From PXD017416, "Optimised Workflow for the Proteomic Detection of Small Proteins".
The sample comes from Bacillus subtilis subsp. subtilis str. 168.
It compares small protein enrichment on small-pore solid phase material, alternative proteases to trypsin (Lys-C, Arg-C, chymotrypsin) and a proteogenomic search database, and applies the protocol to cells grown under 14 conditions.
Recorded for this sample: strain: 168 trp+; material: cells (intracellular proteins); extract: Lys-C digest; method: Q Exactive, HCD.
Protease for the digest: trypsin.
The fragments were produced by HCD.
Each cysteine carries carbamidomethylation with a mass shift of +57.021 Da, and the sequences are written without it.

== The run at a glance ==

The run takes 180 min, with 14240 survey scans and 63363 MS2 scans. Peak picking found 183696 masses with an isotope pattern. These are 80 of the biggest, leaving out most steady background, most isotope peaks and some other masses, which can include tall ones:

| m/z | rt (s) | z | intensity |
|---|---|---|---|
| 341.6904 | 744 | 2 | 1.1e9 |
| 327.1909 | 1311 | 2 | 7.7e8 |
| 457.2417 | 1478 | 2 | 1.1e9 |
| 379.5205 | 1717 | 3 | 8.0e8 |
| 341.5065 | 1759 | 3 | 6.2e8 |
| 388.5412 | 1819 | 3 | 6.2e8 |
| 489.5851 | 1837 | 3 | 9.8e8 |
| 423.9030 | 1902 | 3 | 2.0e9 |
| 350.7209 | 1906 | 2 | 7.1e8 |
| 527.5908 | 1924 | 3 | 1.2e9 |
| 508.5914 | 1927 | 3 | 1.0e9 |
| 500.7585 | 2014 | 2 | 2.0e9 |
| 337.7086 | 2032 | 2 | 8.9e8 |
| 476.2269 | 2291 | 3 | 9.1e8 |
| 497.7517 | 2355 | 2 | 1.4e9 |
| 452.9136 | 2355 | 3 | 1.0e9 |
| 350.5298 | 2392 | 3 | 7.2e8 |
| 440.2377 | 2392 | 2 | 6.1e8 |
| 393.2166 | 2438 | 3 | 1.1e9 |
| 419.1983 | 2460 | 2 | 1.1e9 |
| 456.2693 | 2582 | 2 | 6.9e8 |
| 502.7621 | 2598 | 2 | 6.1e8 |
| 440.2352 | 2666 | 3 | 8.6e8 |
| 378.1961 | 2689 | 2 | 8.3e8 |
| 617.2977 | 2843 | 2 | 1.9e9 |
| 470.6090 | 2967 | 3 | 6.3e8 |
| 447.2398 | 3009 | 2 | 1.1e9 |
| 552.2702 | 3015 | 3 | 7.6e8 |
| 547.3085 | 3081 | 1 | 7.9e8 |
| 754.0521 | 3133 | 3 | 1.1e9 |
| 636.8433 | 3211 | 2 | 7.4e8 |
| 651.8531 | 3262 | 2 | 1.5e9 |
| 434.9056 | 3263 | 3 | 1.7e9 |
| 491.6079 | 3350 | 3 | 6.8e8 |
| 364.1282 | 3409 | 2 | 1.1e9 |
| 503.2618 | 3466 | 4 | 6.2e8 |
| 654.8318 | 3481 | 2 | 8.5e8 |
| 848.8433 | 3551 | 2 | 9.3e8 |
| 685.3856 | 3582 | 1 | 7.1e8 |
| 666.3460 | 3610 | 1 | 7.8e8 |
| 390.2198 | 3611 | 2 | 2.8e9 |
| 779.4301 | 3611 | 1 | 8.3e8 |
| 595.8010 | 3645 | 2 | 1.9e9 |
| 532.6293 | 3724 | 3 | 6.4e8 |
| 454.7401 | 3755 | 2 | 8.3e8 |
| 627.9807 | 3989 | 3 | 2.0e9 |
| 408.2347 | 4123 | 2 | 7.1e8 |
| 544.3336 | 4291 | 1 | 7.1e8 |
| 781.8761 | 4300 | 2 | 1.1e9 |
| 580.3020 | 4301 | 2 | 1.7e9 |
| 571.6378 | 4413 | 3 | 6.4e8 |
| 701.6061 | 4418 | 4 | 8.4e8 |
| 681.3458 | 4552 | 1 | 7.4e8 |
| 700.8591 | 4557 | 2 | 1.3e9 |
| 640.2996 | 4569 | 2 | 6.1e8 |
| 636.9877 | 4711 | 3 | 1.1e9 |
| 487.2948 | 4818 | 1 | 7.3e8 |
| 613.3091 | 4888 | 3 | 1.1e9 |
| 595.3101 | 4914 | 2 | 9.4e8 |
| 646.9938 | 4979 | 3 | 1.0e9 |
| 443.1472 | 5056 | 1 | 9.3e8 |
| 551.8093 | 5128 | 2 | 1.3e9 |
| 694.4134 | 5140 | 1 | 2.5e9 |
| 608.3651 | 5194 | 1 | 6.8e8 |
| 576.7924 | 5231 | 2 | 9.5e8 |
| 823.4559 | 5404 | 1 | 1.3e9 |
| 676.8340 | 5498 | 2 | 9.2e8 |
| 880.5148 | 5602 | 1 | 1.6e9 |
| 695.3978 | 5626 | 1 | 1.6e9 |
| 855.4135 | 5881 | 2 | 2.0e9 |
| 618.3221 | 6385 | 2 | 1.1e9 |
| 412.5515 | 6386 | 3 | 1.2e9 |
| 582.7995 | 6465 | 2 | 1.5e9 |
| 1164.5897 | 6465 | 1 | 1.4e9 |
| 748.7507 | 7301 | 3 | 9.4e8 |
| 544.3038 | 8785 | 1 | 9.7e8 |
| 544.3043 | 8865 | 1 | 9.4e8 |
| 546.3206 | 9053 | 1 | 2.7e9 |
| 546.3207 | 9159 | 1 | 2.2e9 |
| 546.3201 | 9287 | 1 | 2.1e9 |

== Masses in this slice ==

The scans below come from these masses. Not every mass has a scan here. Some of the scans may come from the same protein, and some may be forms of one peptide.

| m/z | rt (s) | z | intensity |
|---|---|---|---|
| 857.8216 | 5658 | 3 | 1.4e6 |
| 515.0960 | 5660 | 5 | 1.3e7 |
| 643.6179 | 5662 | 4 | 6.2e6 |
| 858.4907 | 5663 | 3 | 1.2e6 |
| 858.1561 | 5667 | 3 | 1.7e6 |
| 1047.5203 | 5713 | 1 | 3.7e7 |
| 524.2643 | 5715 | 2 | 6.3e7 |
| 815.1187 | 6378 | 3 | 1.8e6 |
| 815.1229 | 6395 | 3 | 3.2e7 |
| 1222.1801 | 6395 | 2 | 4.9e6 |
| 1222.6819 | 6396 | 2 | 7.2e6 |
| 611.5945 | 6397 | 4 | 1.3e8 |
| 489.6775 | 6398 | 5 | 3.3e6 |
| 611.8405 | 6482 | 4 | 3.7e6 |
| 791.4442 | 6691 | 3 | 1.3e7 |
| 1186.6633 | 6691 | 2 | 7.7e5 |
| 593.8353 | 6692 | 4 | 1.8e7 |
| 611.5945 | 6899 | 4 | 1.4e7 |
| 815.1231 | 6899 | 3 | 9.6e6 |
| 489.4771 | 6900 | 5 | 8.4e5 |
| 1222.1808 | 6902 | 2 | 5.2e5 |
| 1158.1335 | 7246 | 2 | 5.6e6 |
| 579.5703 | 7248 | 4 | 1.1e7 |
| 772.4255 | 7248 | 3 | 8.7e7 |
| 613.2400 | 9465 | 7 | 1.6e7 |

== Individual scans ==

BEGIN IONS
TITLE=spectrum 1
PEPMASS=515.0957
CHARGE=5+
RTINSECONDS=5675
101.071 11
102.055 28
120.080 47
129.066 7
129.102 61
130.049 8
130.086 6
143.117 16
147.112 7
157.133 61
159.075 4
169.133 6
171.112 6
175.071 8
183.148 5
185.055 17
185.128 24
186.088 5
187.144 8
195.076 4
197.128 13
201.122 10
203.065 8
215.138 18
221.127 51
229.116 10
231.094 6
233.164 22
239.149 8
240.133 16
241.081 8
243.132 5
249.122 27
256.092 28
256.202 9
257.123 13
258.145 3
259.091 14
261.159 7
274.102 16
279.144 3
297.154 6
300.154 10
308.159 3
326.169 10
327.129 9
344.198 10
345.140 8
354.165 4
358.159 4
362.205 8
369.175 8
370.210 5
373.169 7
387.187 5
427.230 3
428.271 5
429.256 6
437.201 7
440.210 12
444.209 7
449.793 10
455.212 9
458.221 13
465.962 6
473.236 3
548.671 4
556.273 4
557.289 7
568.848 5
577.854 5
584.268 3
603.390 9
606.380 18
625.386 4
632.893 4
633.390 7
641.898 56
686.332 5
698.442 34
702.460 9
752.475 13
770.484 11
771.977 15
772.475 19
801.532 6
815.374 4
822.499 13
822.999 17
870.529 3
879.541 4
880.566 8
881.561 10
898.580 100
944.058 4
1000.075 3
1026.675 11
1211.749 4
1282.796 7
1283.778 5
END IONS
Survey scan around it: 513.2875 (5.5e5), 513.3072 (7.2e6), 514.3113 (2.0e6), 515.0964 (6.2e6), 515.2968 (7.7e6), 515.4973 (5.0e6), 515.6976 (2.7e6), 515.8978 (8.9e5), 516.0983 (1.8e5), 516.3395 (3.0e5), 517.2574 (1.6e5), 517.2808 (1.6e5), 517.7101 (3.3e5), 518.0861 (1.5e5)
Fragment matches: 147.11 [y1 +K]; 603.39 [y5]; 702.46 [y6 +V]; 801.53 [y7 +V]; 898.58 [y8 +P]; 449.79 [y8(2+)]; 1026.68 [y9 +K]; 1211.75 [y11 +GQ]; 606.38 [y11(2+)]; 1282.80 [y12 +A]; 641.90 [y12(2+)]; 428.27 [y12(3+)]; 698.44 [y13(2+) +I]; 465.96 [y13(3+)]; 771.98 [y14(2+) +F]; 822.50 [y15(2+) +T]; 548.67 [y15(3+)]; 185.13 [b2 +AI]; 300.15 [b3 +D]; 387.19 [b4 +S]; 458.22 [b5 +A]; 557.29 [b6 +V]; 686.33 [b7 +E]; 815.37 [b8 +E]; 129.10 [y1-H2O]; 130.09 [y1-NH3]; 880.57 [y8-H2O]; 881.56 [y8-NH3]; 632.89 [y12-H2O(2+)]; 633.39 [y12-NH3(2+)]; 870.53 [y16-NH3(2+)]; 369.18 [b4-H2O]; 440.21 [b5-H2O]; 157.13 [a2]; 129.07 [internal AG]; 143.12 [internal AV-CO]; 159.08 [internal SA]; 169.13 [internal PV-CO]; 171.11 [internal AV]; 175.07 [internal DS-CO]; 185.06 [internal DS-H2O]; 186.09 [internal GQ]; 187.14 [internal LT-CO]; 197.13 [internal PV]; 201.12 [internal VT]; 203.07 [internal DS]; 215.14 [internal LT]; 221.13 [internal TF-CO]; 229.12 [internal ID]; 231.09 [internal EE-CO]; 233.16 [internal FI-CO]; 240.13 [internal SAV-H2O]; 241.08 [internal EE-H2O]; 243.13 [internal EL]; 249.12 [internal TF]; 256.09 [internal DSA-H2O]; 257.12 [internal AGQ]; 258.15 [internal SAV]; 259.09 [internal EE]; 261.16 [internal FI]; 274.10 [internal DSA]; 344.20 [internal LTF-H2O]; 358.16 [internal VEE]; 362.21 [internal LTF]; 370.21 [internal IAGQ]; 373.17 [internal DSAV]; 101.07 [Imm-Q]; 102.06 [Imm-E]; 120.08 [Imm-F]; 772.48 [y14(2+) iso1]; 823.00 [y15(2+) iso1]
Top candidate: AIDSAVEELTFIAGQKPVVTRAKK
Probability correct: 99%
Source protein: Large ribosomal subunit protein uL5 (rplE, P12877)

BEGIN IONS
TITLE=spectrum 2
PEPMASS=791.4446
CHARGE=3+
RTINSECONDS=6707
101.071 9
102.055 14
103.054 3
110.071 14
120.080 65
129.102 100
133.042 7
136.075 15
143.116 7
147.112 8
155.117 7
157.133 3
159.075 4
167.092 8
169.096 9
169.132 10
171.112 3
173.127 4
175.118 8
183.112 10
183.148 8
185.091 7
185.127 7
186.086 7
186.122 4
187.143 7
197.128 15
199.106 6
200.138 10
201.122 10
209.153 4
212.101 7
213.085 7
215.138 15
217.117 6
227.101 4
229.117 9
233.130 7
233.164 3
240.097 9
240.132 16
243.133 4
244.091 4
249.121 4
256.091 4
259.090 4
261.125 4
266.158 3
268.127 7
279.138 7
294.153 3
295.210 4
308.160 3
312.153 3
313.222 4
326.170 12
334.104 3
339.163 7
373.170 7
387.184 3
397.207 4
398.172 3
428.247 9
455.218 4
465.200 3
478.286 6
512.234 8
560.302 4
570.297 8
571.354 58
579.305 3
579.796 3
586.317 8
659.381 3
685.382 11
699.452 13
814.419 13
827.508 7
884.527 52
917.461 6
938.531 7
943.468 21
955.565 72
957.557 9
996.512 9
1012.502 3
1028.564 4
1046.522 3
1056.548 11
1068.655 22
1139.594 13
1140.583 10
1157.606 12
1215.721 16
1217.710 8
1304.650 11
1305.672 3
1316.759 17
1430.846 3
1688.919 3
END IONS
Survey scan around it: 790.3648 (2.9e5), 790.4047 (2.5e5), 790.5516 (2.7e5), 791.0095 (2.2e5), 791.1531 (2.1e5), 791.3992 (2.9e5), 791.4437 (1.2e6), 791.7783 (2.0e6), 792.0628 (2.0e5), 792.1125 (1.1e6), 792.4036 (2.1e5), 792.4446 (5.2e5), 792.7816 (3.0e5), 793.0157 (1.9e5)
Fragment matches: 175.12 [y1 +R]; 571.35 [y5]; 699.45 [y6 +K]; 827.51 [y7 +Q]; 884.53 [y8 +G]; 955.57 [y9 +A]; 478.29 [y9(2+)]; 1068.66 [y10 +I]; 1215.72 [y11 +F]; 1316.76 [y12 +T]; 200.14 [b2 +KA]; 313.22 [b3 +I]; 428.25 [b4 +D]; 586.32 [b6 +SA]; 685.38 [b7 +V]; 814.42 [b8 +E]; 943.47 [b9 +E]; 1056.55 [b10 +L]; 1157.61 [b11 +T]; 579.31 [b11(2+)]; 1304.65 [b12 +F]; 938.53 [y9-NH3]; 183.11 [b2-NH3]; 295.21 [b3-H2O]; 1139.59 [b11-H2O]; 1140.58 [b11-NH3]; 570.30 [b11-H2O(2+)]; 1028.56 [a10]; 143.12 [internal AV-CO]; 157.13 [internal AI-CO]; 159.08 [internal SA]; 169.13 [internal PV-CO]; 171.11 [internal AV]; 173.13 [internal VT-CO]; 185.13 [internal AI]; 186.09 [internal GQ]; 187.14 [internal LT-CO]; 197.13 [internal PV]; 201.12 [internal VT]; 215.14 [internal LT]; 229.12 [internal ID]; 243.13 [internal EL]; 249.12 [internal TF]; 259.09 [internal EE]; 373.17 [internal DSAV]; 387.18 [internal AIDS]; 101.07 [Imm-Q]; 102.06 [Imm-E]; 120.08 [Imm-F]
Top candidate: KAIDSAVEELTFIAGQKPVVTR
Probability correct: 99%
Source protein: Large ribosomal subunit protein uL5 (rplE, P12877)

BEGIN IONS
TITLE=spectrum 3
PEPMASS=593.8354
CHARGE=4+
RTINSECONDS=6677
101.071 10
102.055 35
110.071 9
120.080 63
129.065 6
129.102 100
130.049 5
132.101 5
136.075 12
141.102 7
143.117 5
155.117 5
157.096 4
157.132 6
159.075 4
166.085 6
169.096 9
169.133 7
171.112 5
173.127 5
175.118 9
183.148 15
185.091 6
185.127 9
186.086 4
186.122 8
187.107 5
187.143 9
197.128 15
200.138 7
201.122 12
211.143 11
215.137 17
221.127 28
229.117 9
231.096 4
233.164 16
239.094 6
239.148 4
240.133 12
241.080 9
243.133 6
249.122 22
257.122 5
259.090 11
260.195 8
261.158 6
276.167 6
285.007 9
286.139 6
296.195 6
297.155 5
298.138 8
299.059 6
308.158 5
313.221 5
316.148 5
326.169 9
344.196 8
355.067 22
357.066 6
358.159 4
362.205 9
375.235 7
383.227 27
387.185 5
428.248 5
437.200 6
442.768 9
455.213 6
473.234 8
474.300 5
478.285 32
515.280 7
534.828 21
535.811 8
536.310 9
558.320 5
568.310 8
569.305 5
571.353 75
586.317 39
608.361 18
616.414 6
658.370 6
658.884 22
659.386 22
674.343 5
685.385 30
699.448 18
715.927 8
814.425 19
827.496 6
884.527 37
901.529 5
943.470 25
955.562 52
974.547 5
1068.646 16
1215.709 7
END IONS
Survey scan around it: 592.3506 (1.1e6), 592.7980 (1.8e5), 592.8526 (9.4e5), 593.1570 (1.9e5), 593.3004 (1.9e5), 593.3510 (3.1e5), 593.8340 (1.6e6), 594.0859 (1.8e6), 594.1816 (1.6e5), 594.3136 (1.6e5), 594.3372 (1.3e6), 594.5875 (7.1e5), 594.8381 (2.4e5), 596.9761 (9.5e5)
Same neutral mass as scan 2, in a different charge state and at about the same time. Shared peaks include that scan's y1, y5, y6, y8, y9, y9(2+), y10 and y11.
Fragment matches: 175.12 [y1 +R]; 276.17 [y2 +T]; 375.24 [y3 +V]; 474.30 [y4 +V]; 571.35 [y5 +P]; 699.45 [y6 +K]; 884.53 [y8 +GQ]; 442.77 [y8(2+)]; 955.56 [y9 +A]; 478.29 [y9(2+)]; 1068.65 [y10 +I]; 534.83 [y10(2+)]; 1215.71 [y11 +F]; 608.36 [y11(2+)]; 658.88 [y12(2+) +T]; 200.14 [b2 +KA]; 313.22 [b3 +I]; 428.25 [b4 +D]; 515.28 [b5 +S]; 586.32 [b6 +A]; 685.39 [b7 +V]; 814.43 [b8 +E]; 943.47 [b9 +E]; 296.20 [b3-NH3]; 568.31 [b6-H2O]; 558.32 [a6]; 129.07 [internal AG]; 143.12 [internal AV-CO]; 157.13 [internal AI-CO]; 159.08 [internal SA]; 169.13 [internal PV-CO]; 171.11 [internal AV]; 173.13 [internal VT-CO]; 185.13 [internal AI]; 186.09 [internal GQ]; 187.14 [internal LT-CO]; 197.13 [internal PV]; 201.12 [internal VT]; 215.14 [internal LT]; 221.13 [internal TF-CO]; 229.12 [internal ID]; 231.10 [internal EE-CO]; 233.16 [internal FI-CO]; 241.08 [internal EE-H2O]; 243.13 [internal EL]; 249.12 [internal TF]; 257.12 [internal AGQ]; 259.09 [internal EE]; 261.16 [internal FI]; 298.14 [internal IDS-H2O]; 316.15 [internal IDS]; 344.20 [internal LTF-H2O]; 358.16 [internal VEE]; 362.21 [internal LTF]; 387.19 [internal AIDS]; 101.07 [Imm-Q]; 102.06 [Imm-E]; 120.08 [Imm-F]; 659.39 [y12(2+) iso1]
Top candidate: KAIDSAVEELTFIAGQKPVVTR
Probability correct: 99%
Source protein: Large ribosomal subunit protein uL5 (rplE, P12877)

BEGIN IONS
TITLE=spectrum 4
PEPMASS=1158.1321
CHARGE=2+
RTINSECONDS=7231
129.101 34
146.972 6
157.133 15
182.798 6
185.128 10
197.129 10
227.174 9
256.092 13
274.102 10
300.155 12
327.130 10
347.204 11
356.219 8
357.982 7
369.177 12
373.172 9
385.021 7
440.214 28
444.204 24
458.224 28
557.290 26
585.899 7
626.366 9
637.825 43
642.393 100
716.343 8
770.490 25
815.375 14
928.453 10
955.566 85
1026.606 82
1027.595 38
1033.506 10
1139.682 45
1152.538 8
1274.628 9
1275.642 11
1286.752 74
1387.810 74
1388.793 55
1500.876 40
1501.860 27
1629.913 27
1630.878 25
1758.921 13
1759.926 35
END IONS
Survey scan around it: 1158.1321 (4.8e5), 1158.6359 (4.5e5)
Compared with scan 1, this peptide measures about 256.19 Da lighter. Recurring here: that scan's b2, b3, b5, b6 and b8. Moved by the same mass: scan 1's y5 to 347.20 (y3 here), y8 to 642.39 (y6 here), y9 to 770.49 (y7 here), y11 to 955.57 (y9 here), y12 to 1026.61 (y10 here).
Fragment matches: 347.20 [y3 +TRA]; 642.39 [y6 +PVV]; 770.49 [y7 +K]; 955.57 [y9 +GQ]; 1026.61 [y10 +A]; 1139.68 [y11 +I]; 1286.75 [y12 +F]; 1387.81 [y13 +T]; 1500.88 [y14 +L]; 1629.91 [y15 +E]; 185.13 [b2 +AI]; 300.16 [b3 +D]; 458.22 [b5 +SA]; 557.29 [b6 +V]; 815.38 [b8 +EE]; 928.45 [b9 +L]; 369.18 [b4-H2O]; 440.21 [b5-H2O]; 157.13 [a2]; 197.13 [internal PV]; 256.09 [internal DSA-H2O]; 274.10 [internal DSA]; 373.17 [internal DSAV]
Top candidate: AIDSAVEELTFIAGQKPVVTRA
Probability correct: 99%
Source protein: Large ribosomal subunit protein uL5 (rplE, P12877)

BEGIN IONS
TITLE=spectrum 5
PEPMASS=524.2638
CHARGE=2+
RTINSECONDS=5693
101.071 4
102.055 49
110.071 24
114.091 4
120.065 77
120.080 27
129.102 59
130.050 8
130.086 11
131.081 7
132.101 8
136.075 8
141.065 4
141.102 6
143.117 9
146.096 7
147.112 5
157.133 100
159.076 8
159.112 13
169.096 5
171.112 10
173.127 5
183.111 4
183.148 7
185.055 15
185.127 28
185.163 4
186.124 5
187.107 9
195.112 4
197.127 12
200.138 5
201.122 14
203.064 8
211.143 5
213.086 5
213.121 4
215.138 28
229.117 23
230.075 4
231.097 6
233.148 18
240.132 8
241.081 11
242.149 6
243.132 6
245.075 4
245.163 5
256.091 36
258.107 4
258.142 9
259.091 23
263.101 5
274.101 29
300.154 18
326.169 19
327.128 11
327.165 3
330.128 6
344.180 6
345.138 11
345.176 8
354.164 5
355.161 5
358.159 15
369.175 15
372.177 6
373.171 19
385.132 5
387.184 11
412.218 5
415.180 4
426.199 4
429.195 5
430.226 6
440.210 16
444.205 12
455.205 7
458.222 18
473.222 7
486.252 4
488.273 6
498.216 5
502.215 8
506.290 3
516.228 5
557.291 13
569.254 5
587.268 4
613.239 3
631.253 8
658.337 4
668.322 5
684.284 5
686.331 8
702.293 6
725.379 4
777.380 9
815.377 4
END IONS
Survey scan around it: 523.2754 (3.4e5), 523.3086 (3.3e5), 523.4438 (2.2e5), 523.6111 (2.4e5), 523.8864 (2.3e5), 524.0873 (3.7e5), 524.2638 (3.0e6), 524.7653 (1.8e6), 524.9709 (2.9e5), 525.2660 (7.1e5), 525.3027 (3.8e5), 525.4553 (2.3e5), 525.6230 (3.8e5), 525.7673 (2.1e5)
Against scan 4, this peptide measures about 1267.74 Da lighter. The peaks in common include scan 4's b2, b3, b5, b6 and b8.
Fragment matches: 120.07 [y1 +T]; 233.15 [y2 +L]; 185.13 [b2 +AI]; 300.15 [b3 +D]; 387.18 [b4 +S]; 458.22 [b5 +A]; 557.29 [b6 +V]; 686.33 [b7 +E]; 815.38 [b8 +E]; 102.06 [y1-H2O]; 215.14 [y2-H2O]; 344.18 [y3-H2O]; 473.22 [y4-H2O]; 369.18 [b4-H2O]; 440.21 [b5-H2O]; 668.32 [b7-H2O]; 157.13 [a2]; 430.23 [a5]; 658.34 [a7]; 240.13 [internal SAV-H2O]; 256.09 [internal DSA-H2O]; 258.14 [internal SAV]; 274.10 [internal DSA]; 354.16 [internal EEL-H2O]; 358.16 [internal VEE]; 372.18 [internal EEL]; 373.17 [internal DSAV]; 429.20 [internal AVEE]
Top candidate: AIDSAVEELT
Probability correct: 99%
Source protein: Large ribosomal subunit protein uL5 (rplE, P12877)

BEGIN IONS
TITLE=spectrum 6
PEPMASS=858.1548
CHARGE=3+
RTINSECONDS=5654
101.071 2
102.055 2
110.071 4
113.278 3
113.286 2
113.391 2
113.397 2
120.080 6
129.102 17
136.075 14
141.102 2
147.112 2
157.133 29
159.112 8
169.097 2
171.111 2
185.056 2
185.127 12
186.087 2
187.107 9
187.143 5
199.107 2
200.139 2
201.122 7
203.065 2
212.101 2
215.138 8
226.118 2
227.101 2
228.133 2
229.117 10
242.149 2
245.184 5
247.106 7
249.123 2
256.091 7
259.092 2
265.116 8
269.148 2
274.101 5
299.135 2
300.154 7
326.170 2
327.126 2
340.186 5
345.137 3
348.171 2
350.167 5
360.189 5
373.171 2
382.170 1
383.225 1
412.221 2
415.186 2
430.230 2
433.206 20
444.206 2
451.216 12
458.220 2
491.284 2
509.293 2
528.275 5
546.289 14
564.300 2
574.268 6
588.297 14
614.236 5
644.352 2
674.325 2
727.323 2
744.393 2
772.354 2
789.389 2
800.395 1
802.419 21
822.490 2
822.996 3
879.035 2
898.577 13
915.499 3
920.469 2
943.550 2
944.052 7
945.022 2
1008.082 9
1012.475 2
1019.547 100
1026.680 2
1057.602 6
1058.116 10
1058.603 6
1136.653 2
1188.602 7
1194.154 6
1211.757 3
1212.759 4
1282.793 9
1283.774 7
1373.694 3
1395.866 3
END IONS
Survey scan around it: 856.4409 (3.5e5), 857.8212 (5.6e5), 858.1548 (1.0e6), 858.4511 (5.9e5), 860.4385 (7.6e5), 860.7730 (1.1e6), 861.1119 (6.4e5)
Fragment matches: 147.11 [y1 +K]; 898.58 [y8]; 1026.68 [y9 +K]; 1211.76 [y11 +GQ]; 1282.79 [y12 +A]; 1395.87 [y13 +I]; 822.49 [y15(2+) +TF]; 879.04 [y16(2+) +L]; 943.55 [y17(2+) +E]; 1008.08 [y18(2+) +E]; 1057.60 [y19(2+) +V]; 1136.65 [y21(2+) +SA]; 1194.15 [y22(2+) +D]; 185.13 [b2 +AI]; 300.15 [b3 +D]; 458.22 [b5 +SA]; 129.10 [y1-H2O]; 157.13 [a2]; 430.23 [a5]; 242.15 [internal IAG]; 256.09 [internal DSA-H2O]; 274.10 [internal DSA]; 373.17 [internal DSAV]; 101.07 [Imm-Q]; 102.06 [Imm-E]; 120.08 [Imm-F]; 823.00 [y15(2+) iso1]; 944.05 [y17(2+) iso1]; 1212.76 [y11 iso1]
Top candidate: AIDSAVEELTFIAGQKPVVTRAKK with an M+1 precursor
Probability correct: 99%
Source protein: Large ribosomal subunit protein uL5 (rplE, P12877)

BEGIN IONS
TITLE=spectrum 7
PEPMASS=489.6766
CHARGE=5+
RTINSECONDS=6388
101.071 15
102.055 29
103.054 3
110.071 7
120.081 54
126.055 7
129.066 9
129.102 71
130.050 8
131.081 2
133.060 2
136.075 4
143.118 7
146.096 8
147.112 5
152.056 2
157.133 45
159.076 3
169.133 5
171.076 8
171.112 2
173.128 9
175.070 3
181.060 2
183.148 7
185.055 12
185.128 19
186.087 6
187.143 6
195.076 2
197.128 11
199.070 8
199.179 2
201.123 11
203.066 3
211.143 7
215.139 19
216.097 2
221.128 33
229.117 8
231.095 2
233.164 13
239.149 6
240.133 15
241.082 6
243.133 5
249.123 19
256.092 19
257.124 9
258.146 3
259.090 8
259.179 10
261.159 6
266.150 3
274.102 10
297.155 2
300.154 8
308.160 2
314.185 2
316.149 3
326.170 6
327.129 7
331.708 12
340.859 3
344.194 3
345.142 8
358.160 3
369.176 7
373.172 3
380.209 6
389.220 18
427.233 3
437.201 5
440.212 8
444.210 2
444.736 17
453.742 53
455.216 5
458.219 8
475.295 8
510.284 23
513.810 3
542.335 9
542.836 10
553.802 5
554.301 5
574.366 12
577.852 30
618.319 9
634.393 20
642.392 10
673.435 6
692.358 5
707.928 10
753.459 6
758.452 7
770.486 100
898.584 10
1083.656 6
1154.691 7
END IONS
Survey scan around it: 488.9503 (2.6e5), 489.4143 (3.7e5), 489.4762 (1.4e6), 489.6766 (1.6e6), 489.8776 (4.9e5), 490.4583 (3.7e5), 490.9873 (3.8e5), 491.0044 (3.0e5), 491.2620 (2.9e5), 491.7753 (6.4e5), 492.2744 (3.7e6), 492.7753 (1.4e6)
Fragment matches: 147.11 [y1 +K]; 475.30 [y4 +TRA]; 574.37 [y5 +V]; 673.44 [y6 +V]; 770.49 [y7 +P]; 898.58 [y8 +K]; 1083.66 [y10 +GQ]; 542.34 [y10(2+)]; 1154.69 [y11 +A]; 577.85 [y11(2+)]; 634.39 [y12(2+) +I]; 707.93 [y13(2+) +F]; 758.45 [y14(2+) +T]; 185.13 [b2 +AI]; 300.15 [b3 +D]; 458.22 [b5 +SA]; 129.10 [y1-H2O]; 201.12 [y2-NH3]; 753.46 [y7-NH3]; 369.18 [b4-H2O]; 440.21 [b5-H2O]; 157.13 [a2]; 240.13 [internal SAV-H2O]; 256.09 [internal DSA-H2O]; 257.12 [internal AGQ]; 258.15 [internal SAV]; 274.10 [internal DSA]; 316.15 [internal IDS]; 358.16 [internal VEE]; 373.17 [internal DSAV]; 389.22 [internal FIAG]; 101.07 [Imm-Q]; 102.06 [Imm-E]; 120.08 [Imm-F]; 542.84 [y10(2+) iso1]
Top candidate: AIDSAVEELTFIAGQKPVVTRAK with an M+1 precursor
Probability correct: 99%
Source protein: Large ribosomal subunit protein uL5 (rplE, P12877)

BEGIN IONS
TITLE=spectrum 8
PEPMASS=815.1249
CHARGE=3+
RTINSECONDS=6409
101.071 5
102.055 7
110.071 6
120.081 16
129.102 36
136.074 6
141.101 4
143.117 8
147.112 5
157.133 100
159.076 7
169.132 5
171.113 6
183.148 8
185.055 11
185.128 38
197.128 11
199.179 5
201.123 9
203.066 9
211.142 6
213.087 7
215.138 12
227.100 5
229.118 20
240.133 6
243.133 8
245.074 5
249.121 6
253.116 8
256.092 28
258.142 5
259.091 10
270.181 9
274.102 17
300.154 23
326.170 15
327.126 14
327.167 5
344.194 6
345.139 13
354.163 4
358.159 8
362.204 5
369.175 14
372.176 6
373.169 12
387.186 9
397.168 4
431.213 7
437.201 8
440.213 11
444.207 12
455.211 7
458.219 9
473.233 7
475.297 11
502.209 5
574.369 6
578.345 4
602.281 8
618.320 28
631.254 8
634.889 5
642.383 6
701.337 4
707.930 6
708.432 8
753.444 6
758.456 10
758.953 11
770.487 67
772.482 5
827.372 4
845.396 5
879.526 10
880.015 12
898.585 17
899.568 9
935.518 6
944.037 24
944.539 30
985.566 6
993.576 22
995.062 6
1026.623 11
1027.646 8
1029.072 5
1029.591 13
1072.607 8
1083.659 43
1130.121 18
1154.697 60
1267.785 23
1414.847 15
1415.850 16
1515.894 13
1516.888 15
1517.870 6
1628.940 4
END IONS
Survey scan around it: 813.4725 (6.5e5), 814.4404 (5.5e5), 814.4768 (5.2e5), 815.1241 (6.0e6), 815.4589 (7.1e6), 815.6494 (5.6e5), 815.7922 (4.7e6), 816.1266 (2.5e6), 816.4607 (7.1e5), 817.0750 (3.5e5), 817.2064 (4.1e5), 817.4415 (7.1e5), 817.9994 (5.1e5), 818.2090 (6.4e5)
Compared with scan 1, this peptide measures about 128.09 Da lighter. Shared peaks include scan 1's b2, b3, b4, b5 and y1. Shifted by that mass: that scan's y5 to 475.30 (y4 here), y6 to 574.37 (y5 here), y8 to 770.49 (y7 here), y9 to 898.59 (y8 here), y11 to 1083.66 (y10 here).
Fragment matches: 147.11 [y1 +K]; 475.30 [y4 +TRA]; 574.37 [y5 +V]; 770.49 [y7 +PV]; 898.59 [y8 +K]; 1026.62 [y9 +Q]; 1083.66 [y10 +G]; 1154.70 [y11 +A]; 1267.79 [y12 +I]; 1414.85 [y13 +F]; 707.93 [y13(2+)]; 1515.89 [y14 +T]; 758.46 [y14(2+)]; 879.53 [y16(2+) +EL]; 944.04 [y17(2+) +E]; 993.58 [y18(2+) +V]; 1029.07 [y19(2+) +A]; 1072.61 [y20(2+) +S]; 1130.12 [y21(2+) +D]; 185.13 [b2 +AI]; 300.15 [b3 +D]; 387.19 [b4 +S]; 458.22 [b5 +A]; 129.10 [y1-H2O]; 201.12 [y2-NH3]; 369.18 [b4-H2O]; 440.21 [b5-H2O]; 157.13 [a2]; 143.12 [internal AV-CO]; 159.08 [internal SA]; 169.13 [internal PV-CO]; 171.11 [internal AV]; 185.06 [internal DS-H2O]; 197.13 [internal PV]; 203.07 [internal DS]; 215.14 [internal LT]; 229.12 [internal ID]; 240.13 [internal SAV-H2O]; 243.13 [internal EL]; 249.12 [internal TF]; 256.09 [internal DSA-H2O]; 258.14 [internal SAV]; 259.09 [internal EE]; 274.10 [internal DSA]; 344.19 [internal LTF-H2O]; 354.16 [internal EEL-H2O]; 358.16 [internal VEE]; 362.20 [internal LTF]; 372.18 [internal EEL]; 373.17 [internal DSAV]; 101.07 [Imm-Q]; 102.06 [Imm-E]; 120.08 [Imm-F]; 708.43 [y13(2+) iso1]; 758.95 [y14(2+) iso1]; 944.54 [y17(2+) iso1]; 1415.85 [y13 iso1]; 1516.89 [y14 iso1]
Top candidate: AIDSAVEELTFIAGQKPVVTRAK
Probability correct: 99%
Source protein: Large ribosomal subunit protein uL5 (rplE, P12877)

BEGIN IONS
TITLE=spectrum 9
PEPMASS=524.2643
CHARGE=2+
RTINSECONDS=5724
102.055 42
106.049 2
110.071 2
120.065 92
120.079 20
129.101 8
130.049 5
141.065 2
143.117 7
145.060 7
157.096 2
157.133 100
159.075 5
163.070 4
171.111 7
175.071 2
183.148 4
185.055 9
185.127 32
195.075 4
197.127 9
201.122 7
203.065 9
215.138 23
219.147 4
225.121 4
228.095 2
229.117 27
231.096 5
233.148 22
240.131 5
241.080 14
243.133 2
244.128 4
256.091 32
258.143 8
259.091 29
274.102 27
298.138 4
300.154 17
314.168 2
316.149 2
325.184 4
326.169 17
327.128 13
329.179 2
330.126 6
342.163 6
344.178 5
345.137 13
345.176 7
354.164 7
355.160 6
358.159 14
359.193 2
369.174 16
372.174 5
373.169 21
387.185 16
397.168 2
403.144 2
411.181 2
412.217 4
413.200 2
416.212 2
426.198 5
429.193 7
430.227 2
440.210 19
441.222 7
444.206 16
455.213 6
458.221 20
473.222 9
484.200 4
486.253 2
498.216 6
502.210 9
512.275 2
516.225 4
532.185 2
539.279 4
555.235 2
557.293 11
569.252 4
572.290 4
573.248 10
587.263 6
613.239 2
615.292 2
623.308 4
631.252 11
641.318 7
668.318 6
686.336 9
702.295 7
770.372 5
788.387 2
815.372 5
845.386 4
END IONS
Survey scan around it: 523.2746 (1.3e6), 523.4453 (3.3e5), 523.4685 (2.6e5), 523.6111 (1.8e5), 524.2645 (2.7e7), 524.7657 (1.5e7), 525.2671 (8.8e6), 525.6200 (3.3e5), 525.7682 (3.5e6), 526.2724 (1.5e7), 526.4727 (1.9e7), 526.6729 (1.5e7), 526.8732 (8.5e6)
Same precursor as scan 5. The peaks in common include scan 5's b3, b4, b5, b6, b7, b8, y1 and y2.
Fragment matches: 120.07 [y1 +T]; 233.15 [y2 +L]; 185.13 [b2 +AI]; 300.15 [b3 +D]; 387.19 [b4 +S]; 458.22 [b5 +A]; 557.29 [b6 +V]; 686.34 [b7 +E]; 815.37 [b8 +E]; 102.06 [y1-H2O]; 215.14 [y2-H2O]; 344.18 [y3-H2O]; 473.22 [y4-H2O]; 572.29 [y5-H2O]; 845.39 [y8-H2O]; 369.17 [b4-H2O]; 440.21 [b5-H2O]; 539.28 [b6-H2O]; 668.32 [b7-H2O]; 157.13 [a2]; 430.23 [a5]; 141.07 [internal SA-H2O]; 143.12 [internal AV-CO]; 159.08 [internal SA]; 171.11 [internal AV]; 175.07 [internal DS-CO]; 185.06 [internal DS-H2O]; 201.12 [internal ID-CO]; 203.07 [internal DS]; 225.12 [internal EL-H2O]; 229.12 [internal ID]; 231.10 [internal EE-CO]; 240.13 [internal SAV-H2O]; 241.08 [internal EE-H2O]; 243.13 [internal EL]; 256.09 [internal DSA-H2O]; 258.14 [internal SAV]; 259.09 [internal EE]; 274.10 [internal DSA]; 298.14 [internal IDS-H2O]; 316.15 [internal IDS]; 354.16 [internal EEL-H2O]; 358.16 [internal VEE]; 372.17 [internal EEL]; 373.17 [internal DSAV]; 429.19 [internal AVEE]
Top candidate: AIDSAVEELT
Probability correct: 99%
Source protein: Large ribosomal subunit protein uL5 (rplE, P12877)

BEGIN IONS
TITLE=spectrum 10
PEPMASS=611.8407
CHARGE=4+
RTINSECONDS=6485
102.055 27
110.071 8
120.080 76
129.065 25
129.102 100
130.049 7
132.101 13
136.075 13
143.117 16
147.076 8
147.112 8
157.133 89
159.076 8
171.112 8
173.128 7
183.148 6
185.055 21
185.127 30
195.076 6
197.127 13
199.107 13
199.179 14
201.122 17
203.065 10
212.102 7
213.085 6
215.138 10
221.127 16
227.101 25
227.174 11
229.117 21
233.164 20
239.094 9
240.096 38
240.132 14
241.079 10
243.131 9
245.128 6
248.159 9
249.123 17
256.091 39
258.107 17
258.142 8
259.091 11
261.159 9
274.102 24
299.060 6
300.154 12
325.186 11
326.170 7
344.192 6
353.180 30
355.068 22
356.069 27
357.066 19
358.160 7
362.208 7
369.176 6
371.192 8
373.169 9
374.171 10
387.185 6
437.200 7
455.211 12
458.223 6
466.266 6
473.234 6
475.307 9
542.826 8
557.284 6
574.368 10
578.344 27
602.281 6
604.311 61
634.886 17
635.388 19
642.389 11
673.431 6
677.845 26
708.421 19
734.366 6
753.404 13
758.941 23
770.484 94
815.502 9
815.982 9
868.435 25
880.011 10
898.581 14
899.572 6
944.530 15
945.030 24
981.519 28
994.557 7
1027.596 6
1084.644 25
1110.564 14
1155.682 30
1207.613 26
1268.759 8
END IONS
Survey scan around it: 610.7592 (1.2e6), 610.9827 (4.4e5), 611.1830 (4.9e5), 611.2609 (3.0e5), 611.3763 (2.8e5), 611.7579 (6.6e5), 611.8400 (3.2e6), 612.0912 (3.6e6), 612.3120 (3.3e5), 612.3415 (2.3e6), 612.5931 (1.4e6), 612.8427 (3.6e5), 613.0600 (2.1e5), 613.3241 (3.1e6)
Compared with scan 8, the neutral mass is about 0.98 Da heavier. The peaks in common include that scan's b2, b3, b4, b5, y1, y5, y7 and y8. Shifted by that mass, divided by the ion's charge: that scan's y10 to 1084.64, y11 to 1155.68, y12 to 1268.76, y13(2+) to 708.42, y14(2+) to 758.94.
Fragment matches: 147.11 [y1 +K]; 574.37 [y5]; 673.43 [y6 +V]; 770.48 [y7 +P]; 898.58 [y8 +K]; 1084.64 [y10 +GQ(deam)]; 542.83 [y10(2+)]; 1155.68 [y11 +A]; 578.34 [y11(2+)]; 1268.76 [y12 +I]; 634.89 [y12(2+)]; 708.42 [y13(2+) +F]; 758.94 [y14(2+) +T]; 880.01 [y16(2+) +EL]; 944.53 [y17(2+) +E]; 185.13 [b2 +AI]; 300.15 [b3 +D]; 387.19 [b4 +S]; 458.22 [b5 +A]; 557.28 [b6 +V]; 129.10 [y1-H2O]; 201.12 [y2-NH3]; 369.18 [b4-H2O]; 157.13 [a2]; 240.13 [internal SAV-H2O]; 256.09 [internal DSA-H2O]; 258.11 [internal AGQ(deam)]; 258.14 [internal SAV]; 274.10 [internal DSA]; 358.16 [internal VEE]; 362.21 [internal LTF]; 371.19 [internal IAGQ(deam)]; 373.17 [internal DSAV]; 102.06 [Imm-E]; 120.08 [Imm-F]; 635.39 [y12(2+) iso1]; 945.03 [y17(2+) iso1]
Top candidate: AIDSAVEELTFIAGQ(deam)KPVVTRAK
Probability correct: 95%
Source protein: Large ribosomal subunit protein uL5 (rplE, P12877)

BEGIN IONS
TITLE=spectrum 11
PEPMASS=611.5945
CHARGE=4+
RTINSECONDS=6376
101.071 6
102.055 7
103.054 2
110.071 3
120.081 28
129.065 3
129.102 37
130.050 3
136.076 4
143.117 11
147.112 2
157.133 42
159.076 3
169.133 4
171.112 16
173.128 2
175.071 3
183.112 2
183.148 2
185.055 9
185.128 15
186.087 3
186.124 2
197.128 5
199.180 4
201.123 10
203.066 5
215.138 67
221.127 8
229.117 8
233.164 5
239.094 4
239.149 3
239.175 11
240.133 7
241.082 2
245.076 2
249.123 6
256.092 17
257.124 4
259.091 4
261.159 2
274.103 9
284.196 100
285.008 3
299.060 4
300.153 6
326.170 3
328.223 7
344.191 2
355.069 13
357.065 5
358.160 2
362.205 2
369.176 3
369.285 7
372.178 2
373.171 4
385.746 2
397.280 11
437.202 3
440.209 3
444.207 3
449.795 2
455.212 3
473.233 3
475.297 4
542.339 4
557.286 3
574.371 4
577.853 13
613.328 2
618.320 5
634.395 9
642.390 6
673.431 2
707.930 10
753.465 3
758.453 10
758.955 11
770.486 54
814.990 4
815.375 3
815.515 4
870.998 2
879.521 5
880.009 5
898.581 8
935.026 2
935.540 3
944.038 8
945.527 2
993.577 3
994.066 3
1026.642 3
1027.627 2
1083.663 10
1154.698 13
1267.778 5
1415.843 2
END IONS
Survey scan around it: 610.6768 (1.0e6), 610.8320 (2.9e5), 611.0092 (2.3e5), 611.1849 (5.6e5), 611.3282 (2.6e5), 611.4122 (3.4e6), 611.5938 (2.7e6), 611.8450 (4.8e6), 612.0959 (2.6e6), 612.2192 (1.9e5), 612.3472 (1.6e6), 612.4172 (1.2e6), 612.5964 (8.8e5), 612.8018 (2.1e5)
Same neutral mass as scan 8, at another charge. The peaks in common include scan 8's y10, y11, y12, y13(2+), y14(2+), y16(2+), y17(2+) and y18(2+).
Fragment matches: 147.11 [y1 +K]; 475.30 [y4 +TRA]; 574.37 [y5 +V]; 673.43 [y6 +V]; 770.49 [y7 +P]; 385.75 [y7(2+)]; 898.58 [y8 +K]; 449.80 [y8(2+)]; 1026.64 [y9 +Q]; 1083.66 [y10 +G]; 542.34 [y10(2+)]; 1154.70 [y11 +A]; 577.85 [y11(2+)]; 1267.78 [y12 +I]; 634.40 [y12(2+)]; 707.93 [y13(2+) +F]; 758.45 [y14(2+) +T]; 814.99 [y15(2+) +L]; 879.52 [y16(2+) +E]; 944.04 [y17(2+) +E]; 993.58 [y18(2+) +V]; 185.13 [b2 +AI]; 300.15 [b3 +D]; 557.29 [b6 +SAV]; 815.38 [b8 +EE]; 129.10 [y1-H2O]; 201.12 [y2-NH3]; 753.47 [y7-NH3]; 871.00 [y16-NH3(2+)]; 935.03 [y17-H2O(2+)]; 369.18 [b4-H2O]; 440.21 [b5-H2O]; 157.13 [a2]; 256.09 [internal DSA-H2O]; 257.12 [internal AGQ]; 274.10 [internal DSA]; 358.16 [internal VEE]; 362.21 [internal LTF]; 372.18 [internal EEL]; 373.17 [internal DSAV]; 101.07 [Imm-Q]; 102.06 [Imm-E]; 120.08 [Imm-F]; 758.96 [y14(2+) iso1]
Top candidate: AIDSAVEELTFIAGQKPVVTRAK
Probability correct: 99%
Source protein: Large ribosomal subunit protein uL5 (rplE, P12877)

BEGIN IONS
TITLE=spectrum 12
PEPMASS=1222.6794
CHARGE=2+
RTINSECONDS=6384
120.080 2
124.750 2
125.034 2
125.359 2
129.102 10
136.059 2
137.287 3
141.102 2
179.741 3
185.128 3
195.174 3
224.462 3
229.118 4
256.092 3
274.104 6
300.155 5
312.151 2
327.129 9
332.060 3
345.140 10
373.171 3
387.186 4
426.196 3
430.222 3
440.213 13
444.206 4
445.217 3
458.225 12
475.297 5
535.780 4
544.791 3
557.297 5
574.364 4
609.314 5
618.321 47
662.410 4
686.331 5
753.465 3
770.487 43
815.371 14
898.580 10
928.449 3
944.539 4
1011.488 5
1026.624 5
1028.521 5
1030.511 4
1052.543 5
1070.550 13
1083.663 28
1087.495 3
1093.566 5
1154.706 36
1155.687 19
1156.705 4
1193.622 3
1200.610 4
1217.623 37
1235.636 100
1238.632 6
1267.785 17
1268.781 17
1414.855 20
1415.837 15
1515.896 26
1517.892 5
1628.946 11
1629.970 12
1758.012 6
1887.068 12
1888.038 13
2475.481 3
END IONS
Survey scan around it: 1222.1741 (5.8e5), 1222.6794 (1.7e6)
Fragment matches: 475.30 [y4]; 574.36 [y5 +V]; 770.49 [y7 +PV]; 898.58 [y8 +K]; 1026.62 [y9 +Q]; 1083.66 [y10 +G]; 1154.71 [y11 +A]; 1267.79 [y12 +I]; 1414.86 [y13 +F]; 1515.90 [y14 +T]; 1758.01 [y16 +EL]; 1887.07 [y17 +E]; 185.13 [b2 +AI]; 300.16 [b3 +D]; 387.19 [b4 +S]; 458.23 [b5 +A]; 557.30 [b6 +V]; 686.33 [b7 +E]; 815.37 [b8 +E]; 928.45 [b9 +L]; 129.10 [y1-H2O]; 753.47 [y7-NH3]; 440.21 [b5-H2O]; 1011.49 [b10-H2O]; 256.09 [internal DSA-H2O]; 274.10 [internal DSA]; 373.17 [internal DSAV]; 120.08 [Imm-F]; 1268.78 [y12 iso1]
Top candidate: AIDSAVEELTFIAGQKPVVTRAK with an M+1 precursor
Probability correct: 99%
Source protein: Large ribosomal subunit protein uL5 (rplE, P12877)

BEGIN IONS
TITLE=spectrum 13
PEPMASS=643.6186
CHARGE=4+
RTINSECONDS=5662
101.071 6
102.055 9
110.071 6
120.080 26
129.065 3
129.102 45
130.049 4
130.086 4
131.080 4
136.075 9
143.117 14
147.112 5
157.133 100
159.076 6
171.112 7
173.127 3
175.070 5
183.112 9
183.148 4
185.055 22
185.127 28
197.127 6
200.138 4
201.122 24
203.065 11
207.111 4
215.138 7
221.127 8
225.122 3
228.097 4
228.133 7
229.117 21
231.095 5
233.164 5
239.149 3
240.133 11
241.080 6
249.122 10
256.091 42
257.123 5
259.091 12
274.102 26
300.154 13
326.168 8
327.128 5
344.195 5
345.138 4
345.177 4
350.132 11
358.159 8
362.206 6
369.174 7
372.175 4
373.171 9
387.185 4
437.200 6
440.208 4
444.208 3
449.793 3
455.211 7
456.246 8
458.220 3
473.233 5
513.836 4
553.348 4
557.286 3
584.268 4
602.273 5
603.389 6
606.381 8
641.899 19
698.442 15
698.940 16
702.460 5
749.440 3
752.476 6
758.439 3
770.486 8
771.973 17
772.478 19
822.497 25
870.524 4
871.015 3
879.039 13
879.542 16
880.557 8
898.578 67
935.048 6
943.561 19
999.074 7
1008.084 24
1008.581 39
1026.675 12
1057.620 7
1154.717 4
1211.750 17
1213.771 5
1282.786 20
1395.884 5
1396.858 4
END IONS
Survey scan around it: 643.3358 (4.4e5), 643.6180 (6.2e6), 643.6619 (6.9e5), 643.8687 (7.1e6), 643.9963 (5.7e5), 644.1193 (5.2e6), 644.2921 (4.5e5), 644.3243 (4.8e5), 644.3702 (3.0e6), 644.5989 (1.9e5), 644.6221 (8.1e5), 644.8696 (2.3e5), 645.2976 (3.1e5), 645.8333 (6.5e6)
The same neutral mass as scan 1, in a different charge state and at about the same time. Shared peaks include scan 1's y9, y11, y11(2+), y12, y12(2+), y13(2+), y14(2+) and y15(2+).
Fragment matches: 147.11 [y1 +K]; 603.39 [y5]; 702.46 [y6 +V]; 898.58 [y8 +PV]; 449.79 [y8(2+)]; 1026.68 [y9 +K]; 513.84 [y9(2+)]; 1154.72 [y10 +Q]; 1211.75 [y11 +G]; 606.38 [y11(2+)]; 1282.79 [y12 +A]; 641.90 [y12(2+)]; 1395.88 [y13 +I]; 698.44 [y13(2+)]; 771.97 [y14(2+) +F]; 822.50 [y15(2+) +T]; 879.04 [y16(2+) +L]; 943.56 [y17(2+) +E]; 1008.08 [y18(2+) +E]; 1057.62 [y19(2+) +V]; 185.13 [b2 +AI]; 300.15 [b3 +D]; 387.19 [b4 +S]; 458.22 [b5 +A]; 557.29 [b6 +V]; 129.10 [y1-H2O]; 130.09 [y1-NH3]; 880.56 [y8-H2O]; 870.52 [y16-NH3(2+)]; 935.05 [y17-NH3(2+)]; 999.07 [y18-H2O(2+)]; 369.17 [b4-H2O]; 440.21 [b5-H2O]; 157.13 [a2]; 129.07 [internal AG]; 131.08 [internal SA-CO]; 143.12 [internal AV-CO]; 159.08 [internal SA]; 171.11 [internal AV]; 173.13 [internal VT-CO]; 175.07 [internal DS-CO]; 183.11 [internal VT-H2O]; 185.06 [internal DS-H2O]; 197.13 [internal PV]; 200.14 [internal AK]; 201.12 [internal VT]; 203.07 [internal DS]; 215.14 [internal LT]; 221.13 [internal TF-CO]; 229.12 [internal ID]; 231.10 [internal EE-CO]; 241.08 [internal EE-H2O]; 249.12 [internal TF]; 256.09 [internal DSA-H2O]; 257.12 [internal AGQ]; 259.09 [internal EE]; 274.10 [internal DSA]; 344.20 [internal LTF-H2O]; 358.16 [internal VEE]; 362.21 [internal LTF]; 372.18 [internal EEL]; 373.17 [internal DSAV]; 101.07 [Imm-Q]; 102.06 [Imm-E]; 120.08 [Imm-F]; 698.94 [y13(2+) iso1]; 772.48 [y14(2+) iso1]; 879.54 [y16(2+) iso1]; 1008.58 [y18(2+) iso1]
Top candidate: AIDSAVEELTFIAGQKPVVTRAKK
Probability correct: 99%
Source protein: Large ribosomal subunit protein uL5 (rplE, P12877)

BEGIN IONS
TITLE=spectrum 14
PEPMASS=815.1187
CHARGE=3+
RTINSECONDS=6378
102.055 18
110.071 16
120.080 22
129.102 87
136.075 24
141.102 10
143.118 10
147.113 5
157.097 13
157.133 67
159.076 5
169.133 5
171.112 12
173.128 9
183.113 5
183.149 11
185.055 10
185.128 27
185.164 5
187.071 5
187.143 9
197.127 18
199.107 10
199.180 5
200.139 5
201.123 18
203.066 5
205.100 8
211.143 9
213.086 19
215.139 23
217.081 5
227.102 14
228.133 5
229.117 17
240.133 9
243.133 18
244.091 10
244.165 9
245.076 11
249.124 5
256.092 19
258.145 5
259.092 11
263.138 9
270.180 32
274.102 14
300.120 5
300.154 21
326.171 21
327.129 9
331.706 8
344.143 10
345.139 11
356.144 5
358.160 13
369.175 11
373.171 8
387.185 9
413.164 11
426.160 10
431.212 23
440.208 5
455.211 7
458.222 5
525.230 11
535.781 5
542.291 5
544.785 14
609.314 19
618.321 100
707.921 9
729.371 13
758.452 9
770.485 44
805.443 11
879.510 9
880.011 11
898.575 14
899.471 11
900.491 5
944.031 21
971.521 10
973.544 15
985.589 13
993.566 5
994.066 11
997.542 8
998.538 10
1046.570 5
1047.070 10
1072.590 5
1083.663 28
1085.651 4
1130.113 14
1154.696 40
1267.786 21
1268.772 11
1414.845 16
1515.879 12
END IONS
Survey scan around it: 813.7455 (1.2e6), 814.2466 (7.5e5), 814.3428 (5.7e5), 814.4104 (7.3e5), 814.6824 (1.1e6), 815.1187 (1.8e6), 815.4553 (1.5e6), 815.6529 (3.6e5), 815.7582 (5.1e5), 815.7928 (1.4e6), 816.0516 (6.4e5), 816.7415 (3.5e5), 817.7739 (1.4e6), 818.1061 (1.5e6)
Same neutral mass as scan 11, in a different charge state and at about the same time. Recurring here: scan 11's y10, y11, y12, y13(2+), y14(2+), y16(2+), y17(2+) and y18(2+).
Fragment matches: 147.11 [y1 +K]; 770.49 [y7]; 898.58 [y8 +K]; 1083.66 [y10 +GQ]; 1154.70 [y11 +A]; 1267.79 [y12 +I]; 1414.85 [y13 +F]; 707.92 [y13(2+)]; 1515.88 [y14 +T]; 758.45 [y14(2+)]; 879.51 [y16(2+) +EL]; 944.03 [y17(2+) +E]; 993.57 [y18(2+) +V]; 1072.59 [y20(2+) +SA]; 1130.11 [y21(2+) +D]; 185.13 [b2 +AI]; 300.15 [b3 +D]; 387.19 [b4 +S]; 458.22 [b5 +A]; 129.10 [y1-H2O]; 200.14 [y2-H2O]; 201.12 [y2-NH3]; 369.18 [b4-H2O]; 440.21 [b5-H2O]; 157.13 [a2]; 240.13 [internal SAV-H2O]; 256.09 [internal DSA-H2O]; 258.15 [internal SAV]; 274.10 [internal DSA]; 358.16 [internal VEE]; 373.17 [internal DSAV]; 102.06 [Imm-E]; 120.08 [Imm-F]; 880.01 [y16(2+) iso1]; 994.07 [y18(2+) iso1]
Top candidate: AIDSAVEELTFIAGQKPVVTRAK
Probability correct: 90%
Source protein: Large ribosomal subunit protein uL5 (rplE, P12877)

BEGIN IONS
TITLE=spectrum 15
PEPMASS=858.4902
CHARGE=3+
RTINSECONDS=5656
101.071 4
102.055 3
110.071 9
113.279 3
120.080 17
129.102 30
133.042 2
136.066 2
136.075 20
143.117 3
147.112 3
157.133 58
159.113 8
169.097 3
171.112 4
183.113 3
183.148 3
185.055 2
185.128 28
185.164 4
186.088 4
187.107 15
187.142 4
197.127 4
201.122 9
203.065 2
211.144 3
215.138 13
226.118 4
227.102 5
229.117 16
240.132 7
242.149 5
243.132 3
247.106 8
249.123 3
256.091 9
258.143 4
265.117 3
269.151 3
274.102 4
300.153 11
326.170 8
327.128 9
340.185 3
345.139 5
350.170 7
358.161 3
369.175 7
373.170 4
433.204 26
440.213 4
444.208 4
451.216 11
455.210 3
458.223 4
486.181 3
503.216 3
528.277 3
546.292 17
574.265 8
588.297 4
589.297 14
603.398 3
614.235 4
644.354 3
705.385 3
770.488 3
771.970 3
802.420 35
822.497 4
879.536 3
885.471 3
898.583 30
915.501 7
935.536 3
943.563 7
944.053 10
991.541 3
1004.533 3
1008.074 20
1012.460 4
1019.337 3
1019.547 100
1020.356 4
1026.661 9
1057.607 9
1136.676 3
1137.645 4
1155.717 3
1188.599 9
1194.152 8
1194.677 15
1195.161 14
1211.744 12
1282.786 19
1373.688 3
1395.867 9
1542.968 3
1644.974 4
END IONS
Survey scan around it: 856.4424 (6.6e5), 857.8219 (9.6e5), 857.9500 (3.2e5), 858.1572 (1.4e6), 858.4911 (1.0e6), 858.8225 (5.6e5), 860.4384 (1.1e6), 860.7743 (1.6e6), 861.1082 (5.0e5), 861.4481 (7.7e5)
Fragment matches: 147.11 [y1 +K]; 603.40 [y5]; 898.58 [y8 +PVV]; 1026.66 [y9 +K]; 1211.74 [y11 +GQ]; 1282.79 [y12 +A]; 1395.87 [y13 +I]; 1542.97 [y14 +F]; 771.97 [y14(2+)]; 822.50 [y15(2+) +T]; 943.56 [y17(2+) +EL]; 1008.07 [y18(2+) +E]; 1057.61 [y19(2+) +V]; 1136.68 [y21(2+) +SA]; 1194.15 [y22(2+) +D]; 185.13 [b2 +AI]; 300.15 [b3 +D]; 458.22 [b5 +SA]; 129.10 [y1-H2O]; 369.18 [b4-H2O]; 440.21 [b5-H2O]; 157.13 [a2]; 240.13 [internal SAV-H2O]; 242.15 [internal IAG]; 256.09 [internal DSA-H2O]; 258.14 [internal SAV]; 274.10 [internal DSA]; 358.16 [internal VEE]; 373.17 [internal DSAV]; 101.07 [Imm-Q]; 102.06 [Imm-E]; 120.08 [Imm-F]
Top candidate: AIDSAVEELTFIAGQKPVVTRAKK with an M+2 precursor
Probability correct: 99%
Source protein: Large ribosomal subunit protein uL5 (rplE, P12877)

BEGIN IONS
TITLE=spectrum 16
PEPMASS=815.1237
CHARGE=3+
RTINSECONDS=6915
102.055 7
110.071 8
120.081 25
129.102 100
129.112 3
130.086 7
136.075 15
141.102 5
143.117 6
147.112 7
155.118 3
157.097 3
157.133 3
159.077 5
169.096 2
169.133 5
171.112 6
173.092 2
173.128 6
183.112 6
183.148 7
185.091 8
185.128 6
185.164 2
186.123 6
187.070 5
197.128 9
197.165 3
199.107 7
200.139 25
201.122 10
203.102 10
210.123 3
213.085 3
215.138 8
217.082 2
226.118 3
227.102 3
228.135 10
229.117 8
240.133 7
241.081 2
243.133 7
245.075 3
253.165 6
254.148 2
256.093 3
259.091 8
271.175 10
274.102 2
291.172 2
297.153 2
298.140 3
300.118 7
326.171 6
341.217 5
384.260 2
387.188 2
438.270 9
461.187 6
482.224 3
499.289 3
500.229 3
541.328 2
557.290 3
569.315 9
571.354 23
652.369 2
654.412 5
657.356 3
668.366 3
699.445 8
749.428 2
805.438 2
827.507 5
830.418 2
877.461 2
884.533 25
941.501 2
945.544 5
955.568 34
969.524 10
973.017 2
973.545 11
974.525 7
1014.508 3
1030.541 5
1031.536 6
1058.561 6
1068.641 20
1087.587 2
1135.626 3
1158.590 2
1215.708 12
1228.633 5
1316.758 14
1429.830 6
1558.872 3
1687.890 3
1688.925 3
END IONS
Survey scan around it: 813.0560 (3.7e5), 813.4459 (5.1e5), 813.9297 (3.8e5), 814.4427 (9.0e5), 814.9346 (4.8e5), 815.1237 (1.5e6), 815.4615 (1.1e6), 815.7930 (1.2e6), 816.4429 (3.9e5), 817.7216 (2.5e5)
Compared with scan 3, the neutral mass is about 71.04 Da heavier. Shared peaks include that scan's y5, y6, y8, y9, y10 and y11. Moved by the same mass: that scan's b2 to 271.18 (b3 here), b3 to 384.26 (b4 here), b4 to 499.29 (b5 here), b6 to 657.36 (b7 here), b9 to 1014.51 (b10 here).
Fragment matches: 571.35 [y5]; 699.45 [y6 +K]; 827.51 [y7 +Q]; 884.53 [y8 +G]; 955.57 [y9 +A]; 1068.64 [y10 +I]; 1215.71 [y11 +F]; 1316.76 [y12 +T]; 1429.83 [y13 +L]; 1558.87 [y14 +E]; 1030.54 [y19(2+)]; 200.14 [b2 +AK]; 271.18 [b3 +A]; 384.26 [b4 +I]; 499.29 [b5 +D]; 657.36 [b7 +SA]; 1014.51 [b10 +VEE]; 1228.63 [b12 +LT]; 183.11 [b2-NH3]; 253.17 [b3-H2O]; 254.15 [b3-NH3]; 256.09 [internal DSA-H2O]; 274.10 [internal DSA]; 387.19 [internal AIDS]; 102.06 [Imm-E]; 120.08 [Imm-F]; 129.11 [Imm-R]
Top candidate: AKAIDSAVEELTFIAGQKPVVTR
Probability correct: 99%
Source protein: Large ribosomal subunit protein uL5 (rplE, P12877)

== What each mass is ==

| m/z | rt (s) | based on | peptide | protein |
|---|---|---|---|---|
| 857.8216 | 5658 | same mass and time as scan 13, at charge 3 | AIDSAVEELTFIAGQKPVVTRAKK | rplE |
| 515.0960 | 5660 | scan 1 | AIDSAVEELTFIAGQKPVVTRAKK | rplE |
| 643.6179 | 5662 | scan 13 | AIDSAVEELTFIAGQKPVVTRAKK | rplE |
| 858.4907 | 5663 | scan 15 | AIDSAVEELTFIAGQKPVVTRAKK with an M+2 precursor | rplE |
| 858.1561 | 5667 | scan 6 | AIDSAVEELTFIAGQKPVVTRAKK with an M+1 precursor | rplE |
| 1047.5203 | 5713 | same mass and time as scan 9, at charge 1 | AIDSAVEELT | rplE |
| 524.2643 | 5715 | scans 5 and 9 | AIDSAVEELT | rplE |
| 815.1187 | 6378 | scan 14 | AIDSAVEELTFIAGQKPVVTRAK | rplE |
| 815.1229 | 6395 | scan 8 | AIDSAVEELTFIAGQKPVVTRAK | rplE |
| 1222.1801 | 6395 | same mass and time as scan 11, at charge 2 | AIDSAVEELTFIAGQKPVVTRAK | rplE |
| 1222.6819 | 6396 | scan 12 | AIDSAVEELTFIAGQKPVVTRAK with an M+1 precursor | rplE |
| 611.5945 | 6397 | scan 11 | AIDSAVEELTFIAGQKPVVTRAK | rplE |
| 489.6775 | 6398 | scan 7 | AIDSAVEELTFIAGQKPVVTRAK with an M+1 precursor | rplE |
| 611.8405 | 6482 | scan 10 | AIDSAVEELTFIAGQ(deam)KPVVTRAK | rplE |
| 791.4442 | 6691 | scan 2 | KAIDSAVEELTFIAGQKPVVTR | rplE |
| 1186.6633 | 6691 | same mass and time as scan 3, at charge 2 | KAIDSAVEELTFIAGQKPVVTR | rplE |
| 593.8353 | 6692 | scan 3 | KAIDSAVEELTFIAGQKPVVTR | rplE |
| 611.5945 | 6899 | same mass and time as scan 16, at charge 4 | AKAIDSAVEELTFIAGQKPVVTR | rplE |
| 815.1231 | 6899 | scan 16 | AKAIDSAVEELTFIAGQKPVVTR | rplE |
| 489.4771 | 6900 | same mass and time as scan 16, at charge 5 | AKAIDSAVEELTFIAGQKPVVTR | rplE |
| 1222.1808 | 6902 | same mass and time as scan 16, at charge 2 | AKAIDSAVEELTFIAGQKPVVTR | rplE |
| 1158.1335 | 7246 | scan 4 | AIDSAVEELTFIAGQKPVVTRA | rplE |
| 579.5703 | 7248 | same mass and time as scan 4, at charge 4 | AIDSAVEELTFIAGQKPVVTRA | rplE |
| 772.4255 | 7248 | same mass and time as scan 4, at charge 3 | AIDSAVEELTFIAGQKPVVTRA | rplE |
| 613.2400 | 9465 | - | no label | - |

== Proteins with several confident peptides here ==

- Scans 1, 2, 3, 4, 5, 6, 7, 8, 9, 10, 11, 12, 13, 14, 15 and 16: 6 peptides of Large ribosomal subunit protein uL5 (rplE, P12877). These scans cover residues 47-72 of its 179 residues.